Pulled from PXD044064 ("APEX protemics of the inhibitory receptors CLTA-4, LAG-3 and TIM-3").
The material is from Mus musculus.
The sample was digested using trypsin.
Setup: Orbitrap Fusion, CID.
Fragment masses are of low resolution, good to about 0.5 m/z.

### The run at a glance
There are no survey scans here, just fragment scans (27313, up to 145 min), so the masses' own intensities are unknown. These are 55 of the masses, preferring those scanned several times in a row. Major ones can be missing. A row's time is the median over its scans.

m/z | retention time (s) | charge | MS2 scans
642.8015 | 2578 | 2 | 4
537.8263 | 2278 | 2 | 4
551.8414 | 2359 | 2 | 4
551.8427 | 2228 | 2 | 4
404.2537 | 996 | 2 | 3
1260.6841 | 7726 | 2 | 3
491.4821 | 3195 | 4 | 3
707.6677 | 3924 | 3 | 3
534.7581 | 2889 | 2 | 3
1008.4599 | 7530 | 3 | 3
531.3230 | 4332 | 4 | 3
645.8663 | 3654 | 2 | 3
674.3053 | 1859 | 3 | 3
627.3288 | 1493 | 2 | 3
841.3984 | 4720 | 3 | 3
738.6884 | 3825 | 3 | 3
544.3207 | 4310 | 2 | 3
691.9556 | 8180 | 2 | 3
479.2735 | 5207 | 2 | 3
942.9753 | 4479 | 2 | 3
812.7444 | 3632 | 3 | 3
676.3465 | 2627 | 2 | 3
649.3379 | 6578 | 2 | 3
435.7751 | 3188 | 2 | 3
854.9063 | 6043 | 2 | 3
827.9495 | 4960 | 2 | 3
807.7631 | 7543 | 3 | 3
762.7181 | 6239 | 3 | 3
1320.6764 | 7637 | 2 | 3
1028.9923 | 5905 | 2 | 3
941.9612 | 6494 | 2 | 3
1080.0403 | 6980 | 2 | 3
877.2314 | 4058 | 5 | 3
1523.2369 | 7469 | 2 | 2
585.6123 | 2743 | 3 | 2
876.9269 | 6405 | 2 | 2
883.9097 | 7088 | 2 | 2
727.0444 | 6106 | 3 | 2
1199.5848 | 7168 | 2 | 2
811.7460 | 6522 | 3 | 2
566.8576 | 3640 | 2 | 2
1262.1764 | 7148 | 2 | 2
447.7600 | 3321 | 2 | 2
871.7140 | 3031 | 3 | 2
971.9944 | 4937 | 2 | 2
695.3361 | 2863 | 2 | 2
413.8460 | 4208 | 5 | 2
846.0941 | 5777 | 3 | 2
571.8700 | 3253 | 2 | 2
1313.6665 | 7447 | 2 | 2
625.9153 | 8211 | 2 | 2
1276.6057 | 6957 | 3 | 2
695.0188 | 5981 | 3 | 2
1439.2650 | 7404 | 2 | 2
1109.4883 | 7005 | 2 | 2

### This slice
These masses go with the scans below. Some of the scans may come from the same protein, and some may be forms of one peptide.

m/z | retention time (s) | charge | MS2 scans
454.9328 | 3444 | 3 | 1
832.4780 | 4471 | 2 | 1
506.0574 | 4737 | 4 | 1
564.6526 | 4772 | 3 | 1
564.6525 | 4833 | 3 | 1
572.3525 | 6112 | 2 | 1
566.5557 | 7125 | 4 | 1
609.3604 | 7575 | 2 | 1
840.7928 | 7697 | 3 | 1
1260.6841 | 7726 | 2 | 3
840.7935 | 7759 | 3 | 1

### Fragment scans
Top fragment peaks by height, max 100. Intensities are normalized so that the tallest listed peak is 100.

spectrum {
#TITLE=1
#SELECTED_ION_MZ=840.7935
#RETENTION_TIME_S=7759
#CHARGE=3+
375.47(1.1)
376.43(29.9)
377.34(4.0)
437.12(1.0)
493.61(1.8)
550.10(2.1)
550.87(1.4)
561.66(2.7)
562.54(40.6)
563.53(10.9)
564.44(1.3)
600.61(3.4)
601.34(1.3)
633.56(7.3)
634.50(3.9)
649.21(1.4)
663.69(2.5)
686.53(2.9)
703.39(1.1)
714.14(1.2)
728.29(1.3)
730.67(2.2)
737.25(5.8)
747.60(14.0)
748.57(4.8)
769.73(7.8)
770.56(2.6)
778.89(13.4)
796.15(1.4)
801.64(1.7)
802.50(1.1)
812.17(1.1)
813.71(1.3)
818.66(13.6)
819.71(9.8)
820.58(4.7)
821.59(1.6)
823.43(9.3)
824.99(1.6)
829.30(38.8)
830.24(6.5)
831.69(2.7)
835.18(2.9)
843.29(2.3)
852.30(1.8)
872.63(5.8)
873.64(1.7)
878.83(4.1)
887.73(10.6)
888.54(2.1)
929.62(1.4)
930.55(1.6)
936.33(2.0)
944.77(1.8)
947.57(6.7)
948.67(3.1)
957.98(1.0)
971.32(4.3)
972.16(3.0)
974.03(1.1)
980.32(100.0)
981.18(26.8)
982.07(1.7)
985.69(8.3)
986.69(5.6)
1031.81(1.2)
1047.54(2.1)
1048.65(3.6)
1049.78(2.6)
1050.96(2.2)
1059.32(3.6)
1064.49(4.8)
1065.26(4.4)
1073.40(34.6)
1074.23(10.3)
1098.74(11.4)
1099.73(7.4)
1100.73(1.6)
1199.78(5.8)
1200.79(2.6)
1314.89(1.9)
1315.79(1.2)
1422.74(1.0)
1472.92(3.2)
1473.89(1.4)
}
Annotated peaks: 376.43 (y1), 562.54 (y2), 633.56 (y3), 747.60 (y4), 818.66 (y5), 947.57 (y6), 1048.65 (y7), 872.63 (b5), 985.69 (b6), 1098.74 (b7), 1199.78 (b8), 1314.89 (b9), 1472.92 (b11), 737.25 (b11^2), 887.73 (b14^2), 980.32 (b16^2), 1073.40 (b17^2), 778.89 (b12-18^2), 971.32 (b16-18^2), 377.34 (y1 iso1), 563.53 (y2 iso1), 634.50 (y3 iso1), 748.57 (y4 iso1), 873.64 (b5 iso1), 948.67 (y6 iso1), 986.69 (b6 iso1), 1049.78 (y7 iso1), 1099.73 (b7 iso1), 1200.79 (b8 iso1), 1315.79 (b9 iso1), 1473.89 (b11 iso1)
Best hit: [TMT6plex]-INTQWLLTS[Formyl]GTTEANAWK[TMT6plex], probability 0.60; else [TMT6plex]-INTQWLLTSGT[Formyl]TEANAWK[TMT6plex], probability 0.25
These differ only in where the modification sits.

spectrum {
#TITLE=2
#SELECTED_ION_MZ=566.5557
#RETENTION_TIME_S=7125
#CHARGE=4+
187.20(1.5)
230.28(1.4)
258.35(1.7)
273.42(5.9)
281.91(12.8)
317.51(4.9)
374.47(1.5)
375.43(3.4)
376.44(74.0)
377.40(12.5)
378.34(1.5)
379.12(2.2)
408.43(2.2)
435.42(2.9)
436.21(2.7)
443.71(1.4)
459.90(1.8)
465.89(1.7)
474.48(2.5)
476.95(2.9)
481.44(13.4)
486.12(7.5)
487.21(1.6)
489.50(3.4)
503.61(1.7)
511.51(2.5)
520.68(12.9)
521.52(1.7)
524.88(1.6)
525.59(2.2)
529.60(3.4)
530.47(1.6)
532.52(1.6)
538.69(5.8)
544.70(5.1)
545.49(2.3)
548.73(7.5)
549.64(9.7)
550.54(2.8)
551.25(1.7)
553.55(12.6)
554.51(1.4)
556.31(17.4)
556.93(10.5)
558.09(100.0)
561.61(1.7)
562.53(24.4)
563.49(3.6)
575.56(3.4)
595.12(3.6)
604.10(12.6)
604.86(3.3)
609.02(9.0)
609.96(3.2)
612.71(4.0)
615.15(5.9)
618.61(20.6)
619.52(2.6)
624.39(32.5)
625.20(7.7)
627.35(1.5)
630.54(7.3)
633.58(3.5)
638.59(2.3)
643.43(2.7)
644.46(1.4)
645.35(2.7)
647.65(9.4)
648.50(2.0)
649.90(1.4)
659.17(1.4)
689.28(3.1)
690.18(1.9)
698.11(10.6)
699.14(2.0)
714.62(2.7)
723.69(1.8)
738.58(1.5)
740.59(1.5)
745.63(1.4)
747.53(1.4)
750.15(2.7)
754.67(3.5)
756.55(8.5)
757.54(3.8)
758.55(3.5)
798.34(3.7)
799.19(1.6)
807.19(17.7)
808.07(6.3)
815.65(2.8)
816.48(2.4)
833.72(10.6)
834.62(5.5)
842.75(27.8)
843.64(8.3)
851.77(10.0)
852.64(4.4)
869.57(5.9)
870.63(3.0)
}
Annotated peaks: 376.44 (y1), 562.53 (y2), 281.91 (y2^2), 633.58 (y3), 604.10 (y9^2), 647.65 (y10^2), 698.11 (y11^2), 754.67 (y12^2), 643.43 (b5), 756.55 (b6), 869.57 (b7), 558.09 (b10^2), 851.77 (b16^2), 520.68 (b9-18^2), 807.19 (b15-18^2), 842.75 (b16-18^2), 377.40 (y1 iso1), 563.49 (y2 iso1), 644.46 (b5 iso1), 757.54 (b6 iso1), 870.63 (b7 iso1)
Best hit: INTQWLLTSGTTEANAWK[TMT6plex], probability 0.99

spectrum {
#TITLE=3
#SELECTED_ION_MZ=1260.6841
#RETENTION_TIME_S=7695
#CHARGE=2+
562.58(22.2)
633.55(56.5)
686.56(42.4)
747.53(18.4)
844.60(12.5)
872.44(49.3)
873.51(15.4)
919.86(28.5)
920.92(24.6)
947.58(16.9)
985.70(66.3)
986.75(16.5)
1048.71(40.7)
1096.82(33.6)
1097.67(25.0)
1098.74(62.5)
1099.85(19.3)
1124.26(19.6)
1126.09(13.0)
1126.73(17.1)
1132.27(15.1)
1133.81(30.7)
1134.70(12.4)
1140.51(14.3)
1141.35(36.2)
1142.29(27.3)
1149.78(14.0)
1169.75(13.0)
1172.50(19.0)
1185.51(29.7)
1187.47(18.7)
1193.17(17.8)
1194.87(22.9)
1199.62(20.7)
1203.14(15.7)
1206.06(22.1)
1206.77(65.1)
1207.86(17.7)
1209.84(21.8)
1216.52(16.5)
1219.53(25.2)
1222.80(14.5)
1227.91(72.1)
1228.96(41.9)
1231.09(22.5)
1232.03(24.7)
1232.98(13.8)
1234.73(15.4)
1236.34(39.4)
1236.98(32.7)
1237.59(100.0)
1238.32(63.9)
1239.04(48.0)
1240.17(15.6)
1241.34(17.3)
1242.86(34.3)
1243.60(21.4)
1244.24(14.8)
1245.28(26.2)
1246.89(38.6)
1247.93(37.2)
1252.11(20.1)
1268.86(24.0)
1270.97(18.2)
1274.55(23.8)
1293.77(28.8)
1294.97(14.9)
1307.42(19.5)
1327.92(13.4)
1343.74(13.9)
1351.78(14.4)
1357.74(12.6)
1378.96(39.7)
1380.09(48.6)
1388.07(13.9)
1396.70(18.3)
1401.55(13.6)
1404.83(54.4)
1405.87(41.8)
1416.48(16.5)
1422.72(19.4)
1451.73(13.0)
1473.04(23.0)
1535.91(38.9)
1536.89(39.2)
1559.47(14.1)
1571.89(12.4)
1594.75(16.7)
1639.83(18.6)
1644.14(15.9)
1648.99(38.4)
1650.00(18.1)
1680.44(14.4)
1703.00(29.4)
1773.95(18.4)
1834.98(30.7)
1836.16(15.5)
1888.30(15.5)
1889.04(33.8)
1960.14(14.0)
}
Annotated peaks: 562.58 (y2), 633.55 (y3), 747.53 (y4), 947.58 (y6), 1048.71 (y7), 1149.78 (y8), 1206.77 (y9), 1293.77 (y10), 1422.72 (y11), 1535.91 (y12), 1648.99 (y13), 1834.98 (y14), 686.56 (b4), 985.70 (b6), 1098.74 (b7), 1227.91 (b8), 1473.04 (b11), 1703.00 (b13), 1773.95 (b14), 1209.84 (b8-18), 844.60 (a5), 986.75 (b6 iso1), 1099.85 (b7 iso1), 1207.86 (y9 iso1), 1228.96 (b8 iso1), 1294.97 (y10 iso1), 1536.89 (y12 iso1), 1650.00 (y13 iso1), 1836.16 (y14 iso1)
Best hit: [TMT6plex]-INTQWLLT[Formyl]SGTTEANAWK[TMT6plex], probability 0.65; else [TMT6plex]-INTQWLLTSGT[Formyl]TEANAWK[TMT6plex], probability 0.15; else [TMT6plex]-INTQWLLTS[Formyl]GTTEANAWK[TMT6plex], probability 0.10
These differ only in where the modification sits.

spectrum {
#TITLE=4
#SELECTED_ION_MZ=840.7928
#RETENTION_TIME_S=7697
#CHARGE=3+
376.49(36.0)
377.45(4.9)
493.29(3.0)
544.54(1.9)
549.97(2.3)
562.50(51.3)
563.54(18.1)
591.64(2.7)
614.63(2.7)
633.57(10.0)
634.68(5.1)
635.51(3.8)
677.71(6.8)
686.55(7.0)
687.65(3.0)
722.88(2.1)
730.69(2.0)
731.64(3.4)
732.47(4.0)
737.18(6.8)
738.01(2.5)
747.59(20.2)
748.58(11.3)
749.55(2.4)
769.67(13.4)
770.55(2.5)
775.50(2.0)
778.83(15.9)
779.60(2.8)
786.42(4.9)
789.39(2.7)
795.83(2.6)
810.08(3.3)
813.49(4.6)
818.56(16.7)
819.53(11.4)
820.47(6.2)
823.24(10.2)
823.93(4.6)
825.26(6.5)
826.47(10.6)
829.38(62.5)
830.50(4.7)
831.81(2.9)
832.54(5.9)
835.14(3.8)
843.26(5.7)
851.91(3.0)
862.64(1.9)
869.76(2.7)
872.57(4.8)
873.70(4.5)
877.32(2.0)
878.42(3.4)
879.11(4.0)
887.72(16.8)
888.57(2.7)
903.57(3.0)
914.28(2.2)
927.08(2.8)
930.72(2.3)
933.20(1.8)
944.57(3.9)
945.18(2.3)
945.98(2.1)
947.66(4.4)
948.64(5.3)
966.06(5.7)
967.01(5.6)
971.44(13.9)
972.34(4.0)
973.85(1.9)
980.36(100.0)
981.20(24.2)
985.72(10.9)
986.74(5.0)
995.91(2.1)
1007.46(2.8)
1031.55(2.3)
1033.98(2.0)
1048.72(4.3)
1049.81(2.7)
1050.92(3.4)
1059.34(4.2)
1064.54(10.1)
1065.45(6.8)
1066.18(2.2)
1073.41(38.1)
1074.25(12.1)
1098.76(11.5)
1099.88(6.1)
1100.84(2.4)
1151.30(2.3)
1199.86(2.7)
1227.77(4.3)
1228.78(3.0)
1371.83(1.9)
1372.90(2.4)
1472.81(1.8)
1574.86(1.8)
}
Against scan 2, this peptide measures about 257.16 Da heavier. Recurring here: scan 2's y1, y2 and y3. Shifted by that mass, divided by the ion's charge: that scan's b16^2 to 980.36.
Annotated peaks: 376.49 (y1), 562.50 (y2), 633.57 (y3), 747.59 (y4), 818.56 (y5), 947.66 (y6), 1048.72 (y7), 825.26 (y13^2), 872.57 (b5), 985.72 (b6), 1098.76 (b7), 1227.77 (b8), 1371.83 (b10), 737.18 (b11^2), 887.72 (b14^2), 944.57 (b15^2), 980.36 (b16^2), 1073.41 (b17^2), 778.83 (b12-18^2), 377.45 (y1 iso1), 563.54 (y2 iso1), 634.68 (y3 iso1), 748.58 (y4 iso1), 819.53 (y5 iso1), 986.74 (b6 iso1), 1049.81 (y7 iso1), 1099.88 (b7 iso1), 1228.78 (b8 iso1)
Best hit: [TMT6plex]-INTQWLLT[Formyl]SGTTEANAWK[TMT6plex], probability 0.65; else [TMT6plex]-INTQWLLTS[Formyl]GTTEANAWK[TMT6plex], probability 0.20; else [TMT6plex]-INTQWLLTSGT[Formyl]TEANAWK[TMT6plex], probability 0.05
These differ only in where the modification sits.

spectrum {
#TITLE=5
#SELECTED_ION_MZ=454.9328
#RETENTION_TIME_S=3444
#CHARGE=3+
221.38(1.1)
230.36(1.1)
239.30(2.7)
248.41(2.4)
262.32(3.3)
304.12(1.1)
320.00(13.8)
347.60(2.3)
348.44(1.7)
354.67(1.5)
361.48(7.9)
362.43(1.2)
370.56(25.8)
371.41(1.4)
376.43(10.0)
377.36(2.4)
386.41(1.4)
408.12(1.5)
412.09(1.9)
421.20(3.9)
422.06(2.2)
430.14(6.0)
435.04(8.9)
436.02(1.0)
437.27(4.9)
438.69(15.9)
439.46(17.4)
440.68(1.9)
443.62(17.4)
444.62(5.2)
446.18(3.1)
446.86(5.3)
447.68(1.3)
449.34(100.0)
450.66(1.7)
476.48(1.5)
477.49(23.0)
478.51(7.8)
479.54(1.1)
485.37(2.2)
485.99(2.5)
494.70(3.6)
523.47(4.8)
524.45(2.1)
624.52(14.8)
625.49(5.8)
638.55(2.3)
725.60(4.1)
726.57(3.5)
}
Annotated peaks: 376.43 (y1), 477.49 (y2), 239.30 (y2^2), 624.52 (y3), 725.60 (y4), 523.47 (b3), 262.32 (b3^2), 638.55 (b4), 320.00 (b4^2), 370.56 (b5^2), 443.62 (b6^2), 435.04 (b6-18^2), 449.34 (p-18^3), 377.36 (y1 iso1), 478.51 (y2 iso1), 524.45 (b3 iso1), 625.49 (y3 iso1)
Best hit: [TMT6plex]-VGHDTFTK[TMT6plex], probability 0.95

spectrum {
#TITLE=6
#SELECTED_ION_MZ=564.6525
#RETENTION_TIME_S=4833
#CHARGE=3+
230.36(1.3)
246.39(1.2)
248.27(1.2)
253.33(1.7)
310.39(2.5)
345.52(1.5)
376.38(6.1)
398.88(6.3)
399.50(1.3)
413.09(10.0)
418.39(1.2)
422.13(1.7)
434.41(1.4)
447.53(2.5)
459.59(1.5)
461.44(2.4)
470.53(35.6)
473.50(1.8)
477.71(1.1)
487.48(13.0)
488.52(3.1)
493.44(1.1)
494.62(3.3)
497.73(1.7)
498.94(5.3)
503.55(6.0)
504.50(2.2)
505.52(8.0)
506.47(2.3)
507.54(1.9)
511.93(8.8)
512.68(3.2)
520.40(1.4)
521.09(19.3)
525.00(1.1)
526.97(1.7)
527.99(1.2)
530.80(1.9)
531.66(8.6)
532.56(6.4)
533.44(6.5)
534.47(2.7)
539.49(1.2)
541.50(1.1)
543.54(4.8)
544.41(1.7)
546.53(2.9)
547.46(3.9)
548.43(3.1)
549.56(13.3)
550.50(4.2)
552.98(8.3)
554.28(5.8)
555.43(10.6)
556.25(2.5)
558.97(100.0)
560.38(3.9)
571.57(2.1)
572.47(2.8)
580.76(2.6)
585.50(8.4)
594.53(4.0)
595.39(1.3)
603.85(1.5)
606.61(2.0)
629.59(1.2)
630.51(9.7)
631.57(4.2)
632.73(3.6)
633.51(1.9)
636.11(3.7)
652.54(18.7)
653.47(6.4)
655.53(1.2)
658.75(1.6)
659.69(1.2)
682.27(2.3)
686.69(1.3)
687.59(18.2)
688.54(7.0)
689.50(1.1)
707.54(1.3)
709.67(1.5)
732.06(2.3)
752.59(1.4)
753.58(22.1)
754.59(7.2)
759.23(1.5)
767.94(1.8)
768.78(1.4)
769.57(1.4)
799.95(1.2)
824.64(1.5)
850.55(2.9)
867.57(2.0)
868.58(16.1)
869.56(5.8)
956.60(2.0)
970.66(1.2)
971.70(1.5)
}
Annotated peaks: 376.38 (y1), 505.52 (y2), 652.54 (y3), 753.58 (y4), 868.58 (y5), 630.51 (b4), 687.59 (b5), 413.09 (b6^2), 470.53 (b7^2), 521.09 (b8^2), 594.53 (b9^2), 487.48 (y2-18), 850.55 (y5-18), 511.93 (b8-18^2), 585.50 (b9-18^2), 531.66 (y7^2 or b3), 558.97 (p-18^3), 506.47 (y2 iso1), 631.57 (b4 iso1), 653.47 (y3 iso1), 754.59 (y4 iso1), 869.56 (y5 iso1)
Best hit: [TMT6plex]-STLVGHDTFT[Formyl]K[TMT6plex], probability 0.90

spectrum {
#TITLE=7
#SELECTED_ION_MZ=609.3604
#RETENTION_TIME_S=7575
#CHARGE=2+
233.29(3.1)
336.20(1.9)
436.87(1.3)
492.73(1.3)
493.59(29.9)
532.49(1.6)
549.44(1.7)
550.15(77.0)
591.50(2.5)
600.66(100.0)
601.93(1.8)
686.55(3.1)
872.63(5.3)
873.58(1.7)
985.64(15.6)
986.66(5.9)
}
Annotated peaks: 233.29 (y2), 686.55 (b4), 872.63 (b5), 985.64 (b6), 493.59 (b6^2), 600.66 (p-18^2), 873.58 (b5 iso1), 986.66 (b6 iso1)
Best hit: [TMT6plex]-INTQWLLT, probability 0.75

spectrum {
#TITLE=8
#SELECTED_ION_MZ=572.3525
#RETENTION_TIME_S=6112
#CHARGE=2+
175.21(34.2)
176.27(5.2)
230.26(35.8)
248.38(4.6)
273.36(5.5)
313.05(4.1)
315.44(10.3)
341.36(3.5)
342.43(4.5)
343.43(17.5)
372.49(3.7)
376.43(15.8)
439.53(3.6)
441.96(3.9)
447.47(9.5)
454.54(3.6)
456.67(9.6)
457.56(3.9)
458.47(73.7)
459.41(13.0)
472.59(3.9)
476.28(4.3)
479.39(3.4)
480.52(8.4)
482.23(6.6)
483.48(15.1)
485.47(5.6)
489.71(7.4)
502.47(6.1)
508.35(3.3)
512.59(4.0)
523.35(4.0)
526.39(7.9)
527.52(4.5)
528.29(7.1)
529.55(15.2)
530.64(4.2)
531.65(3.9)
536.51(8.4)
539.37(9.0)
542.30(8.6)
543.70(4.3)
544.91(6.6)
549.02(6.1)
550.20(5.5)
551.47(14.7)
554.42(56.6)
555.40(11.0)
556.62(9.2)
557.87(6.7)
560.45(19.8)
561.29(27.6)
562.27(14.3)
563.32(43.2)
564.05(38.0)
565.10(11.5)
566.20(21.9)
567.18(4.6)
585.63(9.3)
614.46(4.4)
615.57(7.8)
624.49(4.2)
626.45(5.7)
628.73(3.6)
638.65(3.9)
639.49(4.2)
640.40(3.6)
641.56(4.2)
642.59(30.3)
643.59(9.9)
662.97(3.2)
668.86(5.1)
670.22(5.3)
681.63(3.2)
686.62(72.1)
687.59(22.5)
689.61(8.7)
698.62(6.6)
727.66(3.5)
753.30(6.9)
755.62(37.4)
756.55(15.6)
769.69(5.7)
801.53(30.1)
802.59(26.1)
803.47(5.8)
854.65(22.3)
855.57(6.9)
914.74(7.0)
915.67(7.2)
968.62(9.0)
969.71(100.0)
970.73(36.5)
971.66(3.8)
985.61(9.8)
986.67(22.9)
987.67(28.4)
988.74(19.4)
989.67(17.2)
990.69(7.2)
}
Annotated peaks: 175.21 (y1), 502.47 (y4), 615.57 (y5), 686.62 (y6), 801.53 (y7), 343.43 (b1), 458.47 (b2), 529.55 (b3), 642.59 (b4), 854.65 (b6), 969.71 (b7), 624.49 (b4-18), 315.44 (a1), 563.32 (p-18^2), 459.41 (b2 iso1), 530.64 (b3 iso1), 643.59 (b4 iso1), 687.59 (y6 iso1), 855.57 (b6 iso1), 970.73 (b7 iso1)
Best hit: [TMT6plex]-LDALVLDR, probability 0.95

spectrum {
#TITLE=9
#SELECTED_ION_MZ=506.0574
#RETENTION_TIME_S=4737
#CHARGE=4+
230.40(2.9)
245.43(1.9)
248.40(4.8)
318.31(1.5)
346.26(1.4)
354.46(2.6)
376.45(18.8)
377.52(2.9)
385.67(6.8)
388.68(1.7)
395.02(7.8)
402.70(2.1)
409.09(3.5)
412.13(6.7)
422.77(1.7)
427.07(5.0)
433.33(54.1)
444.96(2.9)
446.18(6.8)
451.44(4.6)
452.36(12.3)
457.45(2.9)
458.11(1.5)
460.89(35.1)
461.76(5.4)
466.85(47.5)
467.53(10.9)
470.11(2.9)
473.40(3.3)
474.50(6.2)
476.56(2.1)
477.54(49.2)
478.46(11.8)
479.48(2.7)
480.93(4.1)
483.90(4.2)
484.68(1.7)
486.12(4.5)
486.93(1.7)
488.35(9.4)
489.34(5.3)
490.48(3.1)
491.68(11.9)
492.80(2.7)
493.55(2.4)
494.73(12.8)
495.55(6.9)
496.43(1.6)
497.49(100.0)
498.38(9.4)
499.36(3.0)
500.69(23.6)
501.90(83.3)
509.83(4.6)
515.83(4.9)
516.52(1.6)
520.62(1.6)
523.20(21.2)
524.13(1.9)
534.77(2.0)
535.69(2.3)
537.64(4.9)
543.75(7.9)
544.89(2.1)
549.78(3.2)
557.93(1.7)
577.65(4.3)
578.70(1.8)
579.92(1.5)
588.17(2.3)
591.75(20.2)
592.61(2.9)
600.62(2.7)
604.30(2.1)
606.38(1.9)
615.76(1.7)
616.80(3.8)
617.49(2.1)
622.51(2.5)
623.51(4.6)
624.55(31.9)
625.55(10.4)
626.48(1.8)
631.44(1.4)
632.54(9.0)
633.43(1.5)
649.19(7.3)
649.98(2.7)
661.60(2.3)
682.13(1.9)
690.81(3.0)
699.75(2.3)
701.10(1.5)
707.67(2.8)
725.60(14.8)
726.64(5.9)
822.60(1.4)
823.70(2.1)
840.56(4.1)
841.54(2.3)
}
Relative to scan 5, this peptide measures about 658.42 Da heavier. Shared peaks include scan 5's y1, y2, y3 and y4. Moved by the same mass, divided by the ion's charge: that scan's b3^2 to 591.75 (b7^2 here).
Annotated peaks: 376.45 (y1), 477.54 (y2), 624.55 (y3), 725.60 (y4), 840.56 (y5), 494.73 (b5^2), 523.20 (b6^2), 591.75 (b7^2), 433.33 (b8^3), 466.85 (b9^3), 501.90 (p-18^4), 377.52 (y1 iso1), 478.46 (y2 iso1), 625.55 (y3 iso1), 726.64 (y4 iso1), 841.54 (y5 iso1)
Best hit: [TMT6plex]-K[TMT6plex]STLVGHDTFTK[TMT6plex], probability 0.99

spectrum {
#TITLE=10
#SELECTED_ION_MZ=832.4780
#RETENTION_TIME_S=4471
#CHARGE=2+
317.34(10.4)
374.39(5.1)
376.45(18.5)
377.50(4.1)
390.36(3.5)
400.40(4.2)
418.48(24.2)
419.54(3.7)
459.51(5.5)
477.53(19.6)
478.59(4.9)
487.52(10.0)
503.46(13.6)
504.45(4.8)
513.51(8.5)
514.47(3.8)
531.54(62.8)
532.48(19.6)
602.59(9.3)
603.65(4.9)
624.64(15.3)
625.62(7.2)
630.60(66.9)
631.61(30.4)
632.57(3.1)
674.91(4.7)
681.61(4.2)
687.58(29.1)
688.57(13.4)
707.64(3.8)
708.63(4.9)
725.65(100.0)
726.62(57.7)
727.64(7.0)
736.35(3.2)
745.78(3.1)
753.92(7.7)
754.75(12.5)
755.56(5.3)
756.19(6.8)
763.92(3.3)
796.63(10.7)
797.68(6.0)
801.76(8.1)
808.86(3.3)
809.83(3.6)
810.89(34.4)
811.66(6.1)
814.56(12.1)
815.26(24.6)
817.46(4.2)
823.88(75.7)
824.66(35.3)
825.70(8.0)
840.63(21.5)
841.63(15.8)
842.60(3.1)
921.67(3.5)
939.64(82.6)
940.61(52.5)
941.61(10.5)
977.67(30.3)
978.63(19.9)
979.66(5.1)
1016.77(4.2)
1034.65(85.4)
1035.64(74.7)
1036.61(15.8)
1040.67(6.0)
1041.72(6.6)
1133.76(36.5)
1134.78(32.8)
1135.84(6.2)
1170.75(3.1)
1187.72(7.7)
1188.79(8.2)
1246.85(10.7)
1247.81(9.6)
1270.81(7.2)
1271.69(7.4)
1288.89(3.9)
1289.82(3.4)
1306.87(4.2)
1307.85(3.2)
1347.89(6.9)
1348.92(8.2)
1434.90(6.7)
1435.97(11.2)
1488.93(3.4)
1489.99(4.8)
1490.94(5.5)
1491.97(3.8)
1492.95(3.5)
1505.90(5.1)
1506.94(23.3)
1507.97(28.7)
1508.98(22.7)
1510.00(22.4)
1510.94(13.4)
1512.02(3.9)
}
Against scan 6, this peptide measures about 27.99 Da lighter. Recurring here: scan 6's b4, b5 and y1. Shifted by that mass: that scan's y2 to 477.53, y3 to 624.64, y4 to 725.65, y5 to 840.63.
Annotated peaks: 376.45 (y1), 477.53 (y2), 624.64 (y3), 725.65 (y4), 840.63 (y5), 977.67 (y6), 1034.65 (y7), 1133.76 (y8), 1246.85 (y9), 1347.89 (y10), 317.34 (b1), 418.48 (b2), 531.54 (b3), 630.60 (b4), 687.58 (b5), 939.64 (b7), 1040.67 (b8), 1187.72 (b9), 1288.89 (b10), 459.51 (y2-18), 707.64 (y4-18), 708.63 (y4-17), 1016.77 (y7-18), 400.40 (b2-18), 513.51 (b3-18), 921.67 (b7-18), 1270.81 (b10-18), 390.36 (a2), 503.46 (a3), 602.59 (a4), 796.63 (a6), 823.88 (p-18^2), 377.50 (y1 iso1), 419.54 (b2 iso1), 478.59 (y2 iso1), 532.48 (b3 iso1), 625.62 (y3 iso1), 631.61 (b4 iso1), 688.57 (b5 iso1), 726.62 (y4 iso1), 940.61 (b7 iso1), 978.63 (y6 iso1), 1134.78 (y8 iso1), 1247.81 (y9 iso1), 1289.82 (b10 iso1)
Best hit: [TMT6plex]-STLVGHDTFTK[TMT6plex], probability 0.99

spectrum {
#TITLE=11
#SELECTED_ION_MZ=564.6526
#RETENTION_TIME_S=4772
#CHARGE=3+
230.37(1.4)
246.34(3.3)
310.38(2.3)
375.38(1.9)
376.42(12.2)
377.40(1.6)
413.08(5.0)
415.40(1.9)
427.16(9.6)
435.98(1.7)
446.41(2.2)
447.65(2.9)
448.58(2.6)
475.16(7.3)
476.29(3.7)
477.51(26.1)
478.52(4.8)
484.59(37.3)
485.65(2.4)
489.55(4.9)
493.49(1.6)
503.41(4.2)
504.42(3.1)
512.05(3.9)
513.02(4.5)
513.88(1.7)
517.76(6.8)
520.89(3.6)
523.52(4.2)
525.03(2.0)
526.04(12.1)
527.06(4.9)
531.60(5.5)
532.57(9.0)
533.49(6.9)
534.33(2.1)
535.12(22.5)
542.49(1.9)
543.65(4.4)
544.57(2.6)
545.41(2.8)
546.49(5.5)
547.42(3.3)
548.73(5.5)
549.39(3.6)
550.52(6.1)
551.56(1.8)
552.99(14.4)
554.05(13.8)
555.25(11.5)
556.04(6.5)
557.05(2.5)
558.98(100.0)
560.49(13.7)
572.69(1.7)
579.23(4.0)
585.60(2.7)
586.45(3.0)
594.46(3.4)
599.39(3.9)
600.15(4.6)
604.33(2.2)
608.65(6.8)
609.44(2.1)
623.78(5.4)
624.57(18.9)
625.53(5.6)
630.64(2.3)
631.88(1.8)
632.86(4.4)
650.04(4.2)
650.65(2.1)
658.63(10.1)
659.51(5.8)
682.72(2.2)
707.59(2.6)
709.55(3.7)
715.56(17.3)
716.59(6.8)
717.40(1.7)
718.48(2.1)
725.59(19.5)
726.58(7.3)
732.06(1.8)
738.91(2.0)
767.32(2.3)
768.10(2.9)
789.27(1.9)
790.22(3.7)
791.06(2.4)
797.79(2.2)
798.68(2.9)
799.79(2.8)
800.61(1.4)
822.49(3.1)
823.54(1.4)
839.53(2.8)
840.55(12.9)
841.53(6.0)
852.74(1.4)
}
Annotated peaks: 376.42 (y1), 477.51 (y2), 624.57 (y3), 725.59 (y4), 840.55 (y5), 446.41 (b2), 658.63 (b4), 715.56 (b5), 427.16 (b6^2), 484.59 (b7^2), 535.12 (b8^2), 707.59 (y4-18), 526.04 (b8-18^2), 558.98 (p-18^3), 377.40 (y1 iso1), 478.52 (y2 iso1), 625.53 (y3 iso1), 716.59 (b5 iso1), 726.58 (y4 iso1), 841.53 (y5 iso1)
Best hit: [TMT6plex]-S[Formyl]TLVGHDTFTK[TMT6plex], probability 0.45; else [TMT6plex]-ST[Formyl]LVGHDTFTK[TMT6plex], probability 0.45
These differ only in where the modification sits.

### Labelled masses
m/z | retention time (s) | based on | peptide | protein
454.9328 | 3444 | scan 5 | [TMT6plex]-VGHDTFTK[TMT6plex] | Streptavidin (P22629) of Streptomyces avidinii, a contaminant
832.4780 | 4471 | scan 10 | [TMT6plex]-STLVGHDTFTK[TMT6plex] | Streptavidin (P22629) of Streptomyces avidinii, a contaminant
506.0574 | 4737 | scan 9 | [TMT6plex]-K[TMT6plex]STLVGHDTFTK[TMT6plex] | Streptavidin (P22629) of Streptomyces avidinii, a contaminant
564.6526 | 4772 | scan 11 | [TMT6plex]-S[Formyl]TLVGHDTFTK[TMT6plex] (site uncertain) | Streptavidin (P22629) of Streptomyces avidinii, a contaminant
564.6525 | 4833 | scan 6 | [TMT6plex]-STLVGHDTFT[Formyl]K[TMT6plex] | Streptavidin (P22629) of Streptomyces avidinii, a contaminant
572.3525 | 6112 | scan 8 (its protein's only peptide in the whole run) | [TMT6plex]-LDALVLDR | Trpm1 (or a close relative) (rests on one peptide)
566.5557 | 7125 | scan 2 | INTQWLLTSGTTEANAWK[TMT6plex] | Streptavidin (P22629) of Streptomyces avidinii, a contaminant
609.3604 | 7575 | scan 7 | [TMT6plex]-INTQWLLT (uncertain) | Streptavidin (P22629) of Streptomyces avidinii, a contaminant, if the peptide is right
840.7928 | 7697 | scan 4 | [TMT6plex]-INTQWLLT[Formyl]SGTTEANAWK[TMT6plex] (site uncertain) | Streptavidin (P22629) of Streptomyces avidinii, a contaminant
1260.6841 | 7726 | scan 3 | [TMT6plex]-INTQWLLT[Formyl]SGTTEANAWK[TMT6plex] (site uncertain) | Streptavidin (P22629) of Streptomyces avidinii, a contaminant
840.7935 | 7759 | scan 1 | [TMT6plex]-INTQWLLTS[Formyl]GTTEANAWK[TMT6plex] (site uncertain) | Streptavidin (P22629) of Streptomyces avidinii, a contaminant

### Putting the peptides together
- Scans 1, 2, 3, 4, 5, 6, 9, 10 and 11: 4 peptides of Streptavidin (P22629, Streptomyces avidinii), a common contaminant. These scans cover residues 128-156 of its 183 residues. Scan 7 may belong here too.